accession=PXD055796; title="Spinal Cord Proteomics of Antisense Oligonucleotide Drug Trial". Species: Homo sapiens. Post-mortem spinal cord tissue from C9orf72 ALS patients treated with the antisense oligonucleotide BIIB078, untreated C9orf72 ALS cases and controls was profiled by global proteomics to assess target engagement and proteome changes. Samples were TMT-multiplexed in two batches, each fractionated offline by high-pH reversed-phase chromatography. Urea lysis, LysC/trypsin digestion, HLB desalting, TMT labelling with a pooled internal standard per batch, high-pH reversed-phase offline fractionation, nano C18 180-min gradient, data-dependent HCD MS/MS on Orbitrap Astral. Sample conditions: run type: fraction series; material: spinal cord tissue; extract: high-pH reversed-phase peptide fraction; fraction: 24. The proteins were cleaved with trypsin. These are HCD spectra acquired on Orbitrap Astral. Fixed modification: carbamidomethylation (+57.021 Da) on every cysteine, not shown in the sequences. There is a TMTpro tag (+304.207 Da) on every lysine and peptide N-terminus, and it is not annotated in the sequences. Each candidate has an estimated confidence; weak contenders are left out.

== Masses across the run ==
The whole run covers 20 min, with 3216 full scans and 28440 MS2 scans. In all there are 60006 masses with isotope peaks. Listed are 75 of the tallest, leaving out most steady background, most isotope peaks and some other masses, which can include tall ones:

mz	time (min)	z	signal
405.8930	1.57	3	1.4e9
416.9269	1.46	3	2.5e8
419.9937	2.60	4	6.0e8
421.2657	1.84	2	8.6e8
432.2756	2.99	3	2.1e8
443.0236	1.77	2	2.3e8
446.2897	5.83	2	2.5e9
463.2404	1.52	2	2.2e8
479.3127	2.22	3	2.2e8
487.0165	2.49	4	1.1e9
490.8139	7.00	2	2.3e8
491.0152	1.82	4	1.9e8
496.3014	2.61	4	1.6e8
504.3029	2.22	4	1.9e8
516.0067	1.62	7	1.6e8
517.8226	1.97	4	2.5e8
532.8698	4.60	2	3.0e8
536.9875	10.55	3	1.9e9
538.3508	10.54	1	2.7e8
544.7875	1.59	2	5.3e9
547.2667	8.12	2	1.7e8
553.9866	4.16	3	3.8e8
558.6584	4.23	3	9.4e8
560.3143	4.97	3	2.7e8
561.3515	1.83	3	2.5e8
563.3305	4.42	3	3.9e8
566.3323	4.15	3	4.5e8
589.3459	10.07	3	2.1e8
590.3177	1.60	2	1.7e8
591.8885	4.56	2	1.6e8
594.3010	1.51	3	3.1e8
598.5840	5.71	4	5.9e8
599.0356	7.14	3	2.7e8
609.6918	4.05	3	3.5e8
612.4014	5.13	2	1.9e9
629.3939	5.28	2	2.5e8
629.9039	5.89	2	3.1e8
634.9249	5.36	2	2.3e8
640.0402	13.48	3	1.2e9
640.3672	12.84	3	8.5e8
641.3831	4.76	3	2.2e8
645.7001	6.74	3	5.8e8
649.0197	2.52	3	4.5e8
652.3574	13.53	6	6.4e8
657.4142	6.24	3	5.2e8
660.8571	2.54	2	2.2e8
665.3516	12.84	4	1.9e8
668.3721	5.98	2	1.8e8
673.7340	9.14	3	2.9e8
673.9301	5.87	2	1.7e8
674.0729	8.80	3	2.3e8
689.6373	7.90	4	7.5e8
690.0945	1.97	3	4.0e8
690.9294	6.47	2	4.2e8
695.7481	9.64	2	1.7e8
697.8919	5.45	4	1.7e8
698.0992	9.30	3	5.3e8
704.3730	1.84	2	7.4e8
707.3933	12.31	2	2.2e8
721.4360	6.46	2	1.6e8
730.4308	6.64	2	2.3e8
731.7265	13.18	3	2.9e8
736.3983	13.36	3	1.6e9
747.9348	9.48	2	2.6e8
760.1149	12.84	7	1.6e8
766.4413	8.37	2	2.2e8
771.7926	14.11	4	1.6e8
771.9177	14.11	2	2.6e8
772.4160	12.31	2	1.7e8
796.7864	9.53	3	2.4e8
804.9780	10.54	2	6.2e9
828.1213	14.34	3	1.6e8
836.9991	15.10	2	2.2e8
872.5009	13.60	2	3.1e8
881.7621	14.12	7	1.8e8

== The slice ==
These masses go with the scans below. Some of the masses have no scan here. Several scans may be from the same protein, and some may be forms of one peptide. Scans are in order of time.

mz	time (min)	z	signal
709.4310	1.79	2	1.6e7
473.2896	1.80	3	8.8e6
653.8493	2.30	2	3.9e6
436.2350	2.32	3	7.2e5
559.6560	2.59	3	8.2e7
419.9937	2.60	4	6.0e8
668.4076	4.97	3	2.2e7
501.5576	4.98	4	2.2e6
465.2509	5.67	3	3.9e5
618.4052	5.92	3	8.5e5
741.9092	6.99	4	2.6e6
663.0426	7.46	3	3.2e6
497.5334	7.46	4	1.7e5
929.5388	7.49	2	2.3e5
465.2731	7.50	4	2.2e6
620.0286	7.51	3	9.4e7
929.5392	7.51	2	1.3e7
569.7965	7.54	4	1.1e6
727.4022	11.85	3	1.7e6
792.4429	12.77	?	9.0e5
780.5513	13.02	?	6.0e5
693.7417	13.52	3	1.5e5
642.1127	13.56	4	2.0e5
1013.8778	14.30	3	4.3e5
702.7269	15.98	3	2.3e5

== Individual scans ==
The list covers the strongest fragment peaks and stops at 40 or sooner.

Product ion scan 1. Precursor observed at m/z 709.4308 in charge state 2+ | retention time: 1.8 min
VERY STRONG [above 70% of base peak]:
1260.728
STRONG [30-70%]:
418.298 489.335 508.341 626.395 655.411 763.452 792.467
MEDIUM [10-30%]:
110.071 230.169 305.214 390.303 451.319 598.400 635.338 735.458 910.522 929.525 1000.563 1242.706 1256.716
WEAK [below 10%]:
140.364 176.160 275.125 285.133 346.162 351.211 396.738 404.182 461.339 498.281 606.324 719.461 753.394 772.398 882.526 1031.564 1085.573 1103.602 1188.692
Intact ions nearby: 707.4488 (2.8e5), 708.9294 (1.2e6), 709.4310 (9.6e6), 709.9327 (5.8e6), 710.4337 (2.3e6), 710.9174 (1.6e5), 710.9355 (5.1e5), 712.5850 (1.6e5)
Putative IDs:
#1 LAHHFGK - 99%
Source protein: Hemoglobin subunit beta (HBB, P68871) (or a close relative)
Marked peaks:
| m/z | ion |
|---|---|
| 110.071 | imm. H |
| 275.125 | internal HH |
| 285.133 | internal HF |
| 305.214 | tag ion |
| 346.162 | internal AHH |
| 390.303 | a1 |
| 396.738 | y4^2+ |
| 418.298 | b1 |
| 451.319 | y1 |
| 461.339 | a2 |
| 489.335 | b2 |
| 508.341 | y2 |
| 598.400 | a3 |
| 626.395 | b3 |
| 655.411 | y3 |
| 735.458 | a4 |
| 763.452 | b4 |
| 792.467 | y4 |
| 882.526 | a5 |
| 910.522 | b5 |
| 929.525 | y5 |
| 1000.563 | y6 |

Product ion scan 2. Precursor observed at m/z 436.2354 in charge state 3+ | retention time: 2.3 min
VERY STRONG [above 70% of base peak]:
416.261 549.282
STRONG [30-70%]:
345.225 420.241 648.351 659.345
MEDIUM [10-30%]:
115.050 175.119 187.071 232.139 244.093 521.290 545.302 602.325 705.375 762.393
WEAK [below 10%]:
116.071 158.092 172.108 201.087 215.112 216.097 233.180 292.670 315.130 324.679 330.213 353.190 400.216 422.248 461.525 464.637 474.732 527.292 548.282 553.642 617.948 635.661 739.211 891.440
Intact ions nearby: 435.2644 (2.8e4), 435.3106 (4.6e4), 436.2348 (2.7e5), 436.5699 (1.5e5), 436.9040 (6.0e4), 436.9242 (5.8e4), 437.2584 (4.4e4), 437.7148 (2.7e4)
Putative IDs:
#1 DEVGGEALGR - 99%
Source protein: Hemoglobin subunit beta (HBB, P68871) (or a close relative)
Marked peaks:
| m/z | ion |
|---|---|
| 115.050 | internal GG |
| 158.092 | y1-17 |
| 175.119 | y1 |
| 187.071 | internal GE |
| 201.087 | internal EA |
| 215.112 | y2-17 |
| 232.139 | y2 |
| 244.093 | internal GGE |
| 315.130 | internal GGEA |
| 345.225 | y3 |
| 416.261 | y4 |
| 420.241 | b1 |
| 521.290 | a2 |
| 527.292 | y5-18 |
| 545.302 | y5 |
| 549.282 | b2 |
| 602.325 | y6 |
| 648.351 | b3 |
| 659.345 | y7 |
| 705.375 | b4 |
| 762.393 | b5 |
| 891.440 | b6 |

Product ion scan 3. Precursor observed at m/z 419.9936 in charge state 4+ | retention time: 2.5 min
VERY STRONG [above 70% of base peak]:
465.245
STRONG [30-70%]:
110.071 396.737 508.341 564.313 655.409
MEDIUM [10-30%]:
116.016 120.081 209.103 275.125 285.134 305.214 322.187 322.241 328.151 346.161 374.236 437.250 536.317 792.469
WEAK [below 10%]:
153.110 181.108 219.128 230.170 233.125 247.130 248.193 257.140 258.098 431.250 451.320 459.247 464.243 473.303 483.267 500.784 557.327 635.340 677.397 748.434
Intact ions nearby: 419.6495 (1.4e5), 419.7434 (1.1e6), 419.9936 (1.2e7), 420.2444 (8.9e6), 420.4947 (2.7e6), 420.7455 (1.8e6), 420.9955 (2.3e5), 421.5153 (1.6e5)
Compared with scan 1, the neutral mass is about 259.10 Da heavier. Shared peaks include scan 1's y1, y2, y3, y4 and y4^2+. Moved by the same mass: that scan's b1 to 677.397 (b3 here), b2 to 748.434 (b4 here).
Putative IDs:
#1 CVLAHHFGK - 99%
Source protein: Hemoglobin subunit beta (HBB, P68871) (or a close relative)
Marked peaks:
| m/z | ion |
|---|---|
| 110.071 | imm. H |
| 120.081 | imm. F |
| 181.108 | internal AH-28 |
| 209.103 | internal AH |
| 247.130 | internal HH-28 |
| 257.140 | internal HF-28 |
| 275.125 | internal HH |
| 285.134 | internal HF |
| 305.214 | tag ion |
| 322.187 | internal LAH |
| 346.161 | internal AHH |
| 396.737 | y4^2+ |
| 437.250 | a1 |
| 451.320 | y1 |
| 459.247 | internal LAHH |
| 465.245 | b1 |
| 500.784 | y6^2+ |
| 508.341 | y2 |
| 536.317 | a2 |
| 557.327 | y7^2+ |
| 564.313 | b2 |
| 655.409 | y3 |
| 677.397 | b3 |
| 748.434 | b4 |
| 792.469 | y4 |

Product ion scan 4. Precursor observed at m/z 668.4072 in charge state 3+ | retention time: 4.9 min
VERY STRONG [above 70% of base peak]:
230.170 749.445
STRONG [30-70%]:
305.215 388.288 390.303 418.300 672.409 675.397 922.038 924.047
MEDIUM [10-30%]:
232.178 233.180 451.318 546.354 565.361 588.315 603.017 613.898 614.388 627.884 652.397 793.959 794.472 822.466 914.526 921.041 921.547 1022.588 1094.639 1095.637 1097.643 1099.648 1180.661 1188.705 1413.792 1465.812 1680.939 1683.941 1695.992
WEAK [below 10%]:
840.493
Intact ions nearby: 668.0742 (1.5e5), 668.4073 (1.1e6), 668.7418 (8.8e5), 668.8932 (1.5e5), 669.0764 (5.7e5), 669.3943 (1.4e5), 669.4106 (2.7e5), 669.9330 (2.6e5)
Putative IDs:
#1 IQEFKPSNK - 99%
Source protein: Ubiquitin-like modifier-activating enzyme 6 (UBA6, A0AVT1)
Marked peaks:
| m/z | ion |
|---|---|
| 305.215 | tag ion |
| 390.303 | a1 |
| 418.300 | b1 |
| 451.318 | y1 |
| 546.354 | b2 |
| 565.361 | y2 |
| 627.884 | b5^2+ |
| 652.397 | y3 |
| 675.397 | b3 |
| 749.445 | y4 |
| 794.472 | a4 |
| 822.466 | b4 |

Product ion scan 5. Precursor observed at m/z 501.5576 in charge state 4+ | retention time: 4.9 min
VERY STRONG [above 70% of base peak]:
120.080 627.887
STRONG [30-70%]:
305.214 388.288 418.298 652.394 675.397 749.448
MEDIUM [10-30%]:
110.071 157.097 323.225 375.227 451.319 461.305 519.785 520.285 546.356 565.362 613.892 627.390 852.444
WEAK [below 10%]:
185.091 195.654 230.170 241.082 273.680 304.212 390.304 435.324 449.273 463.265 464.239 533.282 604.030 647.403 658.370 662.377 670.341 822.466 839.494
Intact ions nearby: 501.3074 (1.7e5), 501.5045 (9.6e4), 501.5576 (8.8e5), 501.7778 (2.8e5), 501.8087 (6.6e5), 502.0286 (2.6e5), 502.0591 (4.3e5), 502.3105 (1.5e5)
The same neutral mass as scan 4, in a different charge state and at about the same time. Shared peaks include that scan's b2, b3, b4, b5^2+, y1, y2, y3 and y4.
Putative IDs:
#1 IQEFKPSNK - 99%
Source protein: Ubiquitin-like modifier-activating enzyme 6 (UBA6, A0AVT1)
Marked peaks:
| m/z | ion |
|---|---|
| 120.080 | imm. F |
| 157.097 | internal PS-28 |
| 185.091 | internal PS |
| 305.214 | tag ion |
| 375.227 | y4^2+ |
| 390.304 | a1 |
| 418.298 | b1 |
| 451.319 | y1 |
| 546.356 | b2 |
| 565.362 | y2 |
| 627.887 | b5^2+ |
| 647.403 | a3 |
| 652.394 | y3 |
| 658.370 | b3-17 |
| 675.397 | b3 |
| 749.448 | y4 |
| 822.466 | b4 |

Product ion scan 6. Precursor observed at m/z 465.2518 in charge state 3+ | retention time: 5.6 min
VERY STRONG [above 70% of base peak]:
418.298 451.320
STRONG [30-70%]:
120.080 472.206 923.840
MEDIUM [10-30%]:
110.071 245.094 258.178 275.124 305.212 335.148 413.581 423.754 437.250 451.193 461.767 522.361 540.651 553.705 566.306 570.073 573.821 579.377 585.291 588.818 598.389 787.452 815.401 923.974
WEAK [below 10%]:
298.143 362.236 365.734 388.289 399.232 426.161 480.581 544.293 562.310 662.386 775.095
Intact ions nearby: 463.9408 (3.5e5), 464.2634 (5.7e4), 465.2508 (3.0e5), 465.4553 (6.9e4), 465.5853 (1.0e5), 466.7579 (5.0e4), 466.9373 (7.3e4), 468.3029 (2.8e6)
Putative IDs:
#1 LPM[Oxidation]FLHCR - 99%
Source protein: Deoxyribonuclease TATDN1 (TATDN1, Q6P1N9)
Marked peaks:
| m/z | ion |
|---|---|
| 110.071 | imm. H |
| 120.080 | imm. F |
| 305.212 | tag ion |
| 335.148 | y2 |
| 418.298 | b1 |
| 472.206 | y3 |
| 585.291 | y4 |
| 598.389 | b3-64 |
| 662.386 | b3 |
| 815.401 | y6-64 |

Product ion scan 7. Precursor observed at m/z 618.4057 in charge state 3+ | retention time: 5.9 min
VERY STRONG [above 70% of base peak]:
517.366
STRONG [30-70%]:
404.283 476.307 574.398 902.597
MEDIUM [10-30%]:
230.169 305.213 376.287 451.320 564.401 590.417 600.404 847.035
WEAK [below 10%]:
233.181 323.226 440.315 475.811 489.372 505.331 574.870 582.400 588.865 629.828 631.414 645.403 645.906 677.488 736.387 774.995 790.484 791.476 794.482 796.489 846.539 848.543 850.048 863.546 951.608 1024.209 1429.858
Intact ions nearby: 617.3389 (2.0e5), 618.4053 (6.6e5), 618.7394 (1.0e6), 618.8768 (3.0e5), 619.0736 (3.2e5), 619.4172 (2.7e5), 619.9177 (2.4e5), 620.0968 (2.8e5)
Putative IDs:
#1 KVDPQLLK - 95%
Source protein: Spatacsin (SPG11, Q96JI7)
Marked peaks:
| m/z | ion |
|---|---|
| 305.213 | tag ion |
| 451.320 | y1 |
| 476.307 | b3^2+ |
| 564.401 | y2 |
| 588.865 | b5^2+ |
| 645.403 | b6^2+ |
| 677.488 | y3 |
| 902.597 | y5 |
| 951.608 | b3 |

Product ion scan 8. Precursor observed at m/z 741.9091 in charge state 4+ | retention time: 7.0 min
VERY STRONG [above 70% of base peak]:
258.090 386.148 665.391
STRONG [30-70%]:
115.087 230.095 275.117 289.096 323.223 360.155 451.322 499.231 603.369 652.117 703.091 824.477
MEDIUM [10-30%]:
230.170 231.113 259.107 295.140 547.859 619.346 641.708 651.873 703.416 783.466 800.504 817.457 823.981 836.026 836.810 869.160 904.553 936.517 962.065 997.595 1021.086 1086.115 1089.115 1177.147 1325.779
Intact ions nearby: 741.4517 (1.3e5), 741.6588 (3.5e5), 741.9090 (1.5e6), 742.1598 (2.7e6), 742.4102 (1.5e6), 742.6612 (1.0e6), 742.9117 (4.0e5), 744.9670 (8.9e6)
Putative IDs: unassigned

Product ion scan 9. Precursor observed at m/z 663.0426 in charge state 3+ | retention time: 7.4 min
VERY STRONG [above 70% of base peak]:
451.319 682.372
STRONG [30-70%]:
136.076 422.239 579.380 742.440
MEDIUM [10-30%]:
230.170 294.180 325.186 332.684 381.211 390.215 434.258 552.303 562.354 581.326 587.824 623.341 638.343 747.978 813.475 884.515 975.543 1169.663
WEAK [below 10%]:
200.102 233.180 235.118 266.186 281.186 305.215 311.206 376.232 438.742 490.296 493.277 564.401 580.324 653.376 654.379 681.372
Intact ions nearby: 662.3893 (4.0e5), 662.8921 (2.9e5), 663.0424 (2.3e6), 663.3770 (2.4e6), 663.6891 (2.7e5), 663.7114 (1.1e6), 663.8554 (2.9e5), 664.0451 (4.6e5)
Putative IDs:
#1 EFTPPVQAAYQK - 99%
Source protein: Hemoglobin subunit beta (HBB, P68871) (or a close relative)
Marked peaks:
| m/z | ion |
|---|---|
| 136.076 | imm. Y |
| 200.102 | internal QA |
| 294.180 | internal PPV |
| 305.215 | tag ion |
| 325.186 | internal PVQ |
| 422.239 | internal PPVQ |
| 434.258 | b1 |
| 451.319 | y1 |
| 493.277 | internal PPVQA |
| 562.354 | y2-17 |
| 579.380 | y2 |
| 581.326 | b2 |
| 653.376 | y9^2+ |
| 654.379 | a3 |
| 682.372 | b3 |
| 742.440 | y3 |
| 813.475 | y4 |
| 884.515 | y5 |
| 975.543 | b6 |

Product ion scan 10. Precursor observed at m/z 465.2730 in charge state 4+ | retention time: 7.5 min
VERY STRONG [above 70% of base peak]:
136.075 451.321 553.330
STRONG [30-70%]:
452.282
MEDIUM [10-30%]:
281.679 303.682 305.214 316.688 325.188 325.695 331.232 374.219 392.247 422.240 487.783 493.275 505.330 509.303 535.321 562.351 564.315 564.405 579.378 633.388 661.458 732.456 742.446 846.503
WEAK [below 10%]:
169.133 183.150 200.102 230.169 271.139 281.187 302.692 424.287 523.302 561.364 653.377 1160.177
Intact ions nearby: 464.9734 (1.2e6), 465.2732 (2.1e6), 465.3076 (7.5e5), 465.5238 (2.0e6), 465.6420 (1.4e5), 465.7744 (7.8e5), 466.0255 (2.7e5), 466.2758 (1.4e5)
Against scan 9, this peptide measures about 129.04 Da lighter. Recurring here: that scan's y1, y2, y3 and y9^2+. Shifted by that mass: that scan's b2 to 452.282 (b1 here), b3 to 553.330 (b2 here), b6 to 846.503 (b5 here).
Putative IDs:
#1 FTPPVQAAYQK - 99%
Source protein: Hemoglobin subunit beta (HBB, P68871) (or a close relative)
Marked peaks:
| m/z | ion |
|---|---|
| 136.075 | imm. Y |
| 200.102 | internal QA |
| 271.139 | internal QAA |
| 281.679 | y2-17^2+ |
| 305.214 | tag ion |
| 325.188 | internal PVQ |
| 422.240 | internal PPVQ |
| 424.287 | a1 |
| 451.321 | y1 |
| 452.282 | b1 |
| 493.275 | internal PPVQA |
| 535.321 | b2-18 |
| 553.330 | b2 |
| 561.364 | y2-18 |
| 562.351 | y2-17 |
| 564.315 | internal PPVQAA |
| 579.378 | y2 |
| 653.377 | y9^2+ |
| 742.446 | y3 |
| 846.503 | b5 |

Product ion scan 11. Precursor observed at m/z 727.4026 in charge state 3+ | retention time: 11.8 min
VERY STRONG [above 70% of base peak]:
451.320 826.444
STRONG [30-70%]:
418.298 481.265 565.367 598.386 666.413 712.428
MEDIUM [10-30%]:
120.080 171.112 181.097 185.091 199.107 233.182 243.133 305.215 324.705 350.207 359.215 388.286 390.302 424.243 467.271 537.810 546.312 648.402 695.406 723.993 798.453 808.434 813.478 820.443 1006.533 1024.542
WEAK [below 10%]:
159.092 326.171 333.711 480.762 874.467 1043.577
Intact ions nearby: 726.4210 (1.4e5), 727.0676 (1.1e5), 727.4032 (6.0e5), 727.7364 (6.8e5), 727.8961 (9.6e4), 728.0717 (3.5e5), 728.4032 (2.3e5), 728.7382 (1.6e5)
Putative IDs:
#1 LFTCPTLETTNFK - 99%
Source protein: Vacuolar protein sorting-associated protein 26C (VPS26C, O14972)
Marked peaks:
| m/z | ion |
|---|---|
| 120.080 | imm. F |
| 171.112 | internal PT-28 |
| 181.097 | internal PT-18 |
| 199.107 | internal PT |
| 243.133 | internal LE |
| 305.215 | tag ion |
| 390.302 | a1 |
| 418.298 | b1 |
| 451.320 | y1 |
| 565.367 | b2 |
| 598.386 | y2 |
| 648.402 | b3-18 |
| 666.413 | b3 |
| 695.406 | y3-17 |
| 712.428 | y3 |
| 798.453 | a4 |
| 813.478 | y4 |
| 826.444 | b4 |
| 1006.533 | b6-18 |
| 1024.542 | b6 |
| 1043.577 | y6 |

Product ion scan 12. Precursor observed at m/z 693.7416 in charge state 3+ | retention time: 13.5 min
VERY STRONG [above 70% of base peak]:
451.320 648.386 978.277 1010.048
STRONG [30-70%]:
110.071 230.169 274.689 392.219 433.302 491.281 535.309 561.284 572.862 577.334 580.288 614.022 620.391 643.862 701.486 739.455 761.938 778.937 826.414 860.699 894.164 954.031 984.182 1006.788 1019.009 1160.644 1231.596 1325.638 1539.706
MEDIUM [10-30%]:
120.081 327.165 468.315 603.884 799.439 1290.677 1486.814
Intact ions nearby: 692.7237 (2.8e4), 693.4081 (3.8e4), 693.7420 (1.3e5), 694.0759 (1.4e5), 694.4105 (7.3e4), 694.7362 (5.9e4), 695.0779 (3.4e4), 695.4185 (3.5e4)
Putative IDs:
#1 TEIPFEFPLHLK - 90%
Source protein: Vacuolar protein sorting-associated protein 26C (VPS26C, O14972)
Marked peaks:
| m/z | ion |
|---|---|
| 110.071 | imm. H |
| 120.081 | imm. F |
| 451.320 | y1 |
| 535.309 | b2 |
| 620.391 | a3 |
| 648.386 | b3 |

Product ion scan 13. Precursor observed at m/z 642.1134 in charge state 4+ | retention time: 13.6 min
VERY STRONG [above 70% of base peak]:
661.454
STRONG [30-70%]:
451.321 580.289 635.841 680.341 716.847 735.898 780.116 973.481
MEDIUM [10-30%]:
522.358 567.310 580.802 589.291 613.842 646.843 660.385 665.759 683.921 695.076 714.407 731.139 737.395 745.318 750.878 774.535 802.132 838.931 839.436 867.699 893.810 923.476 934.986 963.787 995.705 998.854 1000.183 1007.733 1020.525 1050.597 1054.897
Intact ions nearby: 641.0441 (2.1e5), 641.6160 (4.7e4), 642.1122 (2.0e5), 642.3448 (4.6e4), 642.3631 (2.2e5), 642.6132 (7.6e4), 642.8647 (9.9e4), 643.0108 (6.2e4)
Putative IDs:
#1 FDLNEPLHLSFLQNAAK - 90%
Source protein: Ubiquitin-like modifier-activating enzyme 6 (UBA6, A0AVT1)
Marked peaks:
| m/z | ion |
|---|---|
| 451.321 | y1 |
| 522.358 | y2 |
| 567.310 | b2 |
| 635.841 | b8^2+ |
| 735.898 | b10^2+ |
| 923.476 | b5 |
| 1020.525 | b6 |

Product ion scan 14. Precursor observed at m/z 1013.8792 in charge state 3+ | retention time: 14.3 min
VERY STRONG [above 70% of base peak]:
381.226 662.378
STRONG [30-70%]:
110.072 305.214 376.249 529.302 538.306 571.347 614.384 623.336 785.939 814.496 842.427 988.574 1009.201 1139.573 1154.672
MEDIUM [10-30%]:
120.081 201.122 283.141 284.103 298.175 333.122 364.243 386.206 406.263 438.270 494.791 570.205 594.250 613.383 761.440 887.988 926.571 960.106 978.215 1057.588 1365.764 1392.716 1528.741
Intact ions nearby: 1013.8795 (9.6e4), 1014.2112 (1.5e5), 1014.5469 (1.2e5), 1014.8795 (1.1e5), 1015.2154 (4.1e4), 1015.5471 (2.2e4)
Putative IDs:
#1 AASQVLNSMWQ[Deamidated]YRDLRSLYK selected as M+1 - 55%
#2 AASQVLNSMWQYRDLRSLYK selected as M+2 - 35%
The extra dalton could be deamidation or an isotope peak.
Source protein: Catenin delta-2 (CTNND2, Q9UQB3)
Marked peaks (first sequence):
| m/z | ion |
|---|---|
| 305.214 | tag ion |
| 333.122 | internal NSM |
| 364.243 | y3^2+ |
| 376.249 | b1 |
| 614.384 | y2 |
| 662.378 | b4 |
| 761.440 | b5 |
| 814.496 | y4 |
| 988.574 | b7 |
| 1057.588 | b8-18 |
| 1392.716 | b10 |

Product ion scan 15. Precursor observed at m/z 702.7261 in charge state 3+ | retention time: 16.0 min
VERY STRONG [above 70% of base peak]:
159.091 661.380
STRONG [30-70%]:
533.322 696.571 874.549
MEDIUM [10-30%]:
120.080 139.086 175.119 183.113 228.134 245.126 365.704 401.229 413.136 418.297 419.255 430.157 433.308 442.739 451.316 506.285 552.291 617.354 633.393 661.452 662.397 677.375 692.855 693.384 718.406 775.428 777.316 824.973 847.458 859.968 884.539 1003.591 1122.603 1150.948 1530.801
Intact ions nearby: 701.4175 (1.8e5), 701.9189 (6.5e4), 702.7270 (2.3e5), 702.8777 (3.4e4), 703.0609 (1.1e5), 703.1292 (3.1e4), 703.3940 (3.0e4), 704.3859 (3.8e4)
Putative IDs:
#1 LDQWGQAEVLNFLLR - 99%
Source protein: AP-4 complex subunit beta-1 (AP4B1, Q9Y6B7)
Marked peaks:
| m/z | ion |
|---|---|
| 120.080 | imm. F |
| 159.091 | imm. W |
| 175.119 | y1 |
| 228.134 | internal LN |
| 418.297 | b1 |
| 533.322 | b2 |
| 633.393 | a3 |
| 661.380 | b3 |
| 662.397 | y5 |
| 847.458 | b4 |
| 874.549 | y7 |
| 1003.591 | y8 |

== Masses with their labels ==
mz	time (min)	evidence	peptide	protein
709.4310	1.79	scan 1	LAHHFGK	HBB (or a close relative)
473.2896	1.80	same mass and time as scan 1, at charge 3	LAHHFGK	HBB (or a close relative)
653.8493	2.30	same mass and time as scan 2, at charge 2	DEVGGEALGR	HBB (or a close relative)
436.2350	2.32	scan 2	DEVGGEALGR	HBB (or a close relative)
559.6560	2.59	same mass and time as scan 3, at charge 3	CVLAHHFGK	HBB (or a close relative)
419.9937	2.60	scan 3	CVLAHHFGK	HBB (or a close relative)
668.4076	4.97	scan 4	IQEFKPSNK	UBA6
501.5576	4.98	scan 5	IQEFKPSNK	UBA6
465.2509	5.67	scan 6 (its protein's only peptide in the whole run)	LPM[Oxidation]FLHCR	TATDN1 (rests on one peptide)
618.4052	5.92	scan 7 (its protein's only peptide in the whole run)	KVDPQLLK	SPG11 (rests on one peptide)
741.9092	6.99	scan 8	unlabelled	-
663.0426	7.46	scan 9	EFTPPVQAAYQK	HBB (or a close relative)
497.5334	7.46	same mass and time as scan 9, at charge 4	EFTPPVQAAYQK	HBB (or a close relative)
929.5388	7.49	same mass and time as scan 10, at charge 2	FTPPVQAAYQK	HBB (or a close relative)
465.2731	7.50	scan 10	FTPPVQAAYQK	HBB (or a close relative)
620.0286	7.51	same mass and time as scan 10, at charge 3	FTPPVQAAYQK	HBB (or a close relative)
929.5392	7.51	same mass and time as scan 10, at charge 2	FTPPVQAAYQK	HBB (or a close relative)
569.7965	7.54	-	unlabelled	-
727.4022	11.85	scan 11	LFTCPTLETTNFK	VPS26C
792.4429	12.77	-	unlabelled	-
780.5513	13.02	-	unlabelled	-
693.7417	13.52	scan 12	TEIPFEFPLHLK	VPS26C
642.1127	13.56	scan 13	FDLNEPLHLSFLQNAAK	UBA6
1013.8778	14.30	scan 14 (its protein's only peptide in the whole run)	AASQVLNSMWQ[Deamidated]YRDLRSLYK selected as M+1 (uncertain)	CTNND2 (rests on one peptide)
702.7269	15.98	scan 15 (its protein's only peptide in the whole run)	LDQWGQAEVLNFLLR	AP4B1 (rests on one peptide)

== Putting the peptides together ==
- Scans 1, 2, 3, 9 and 10: 5 peptides of Hemoglobin subunit beta (HBB, P68871). These scans cover residues 22-31 and 113-133 of its 147 residues.
- Scans 4, 5 and 13: 2 peptides of Ubiquitin-like modifier-activating enzyme 6 (UBA6, A0AVT1). These scans cover residues 747-763 and 792-800 of its 1052 residues.
- Scans 11 and 12: 2 peptides of Vacuolar protein sorting-associated protein 26C (VPS26C, O14972). These scans cover residues 89-100 and 257-269 of its 297 residues.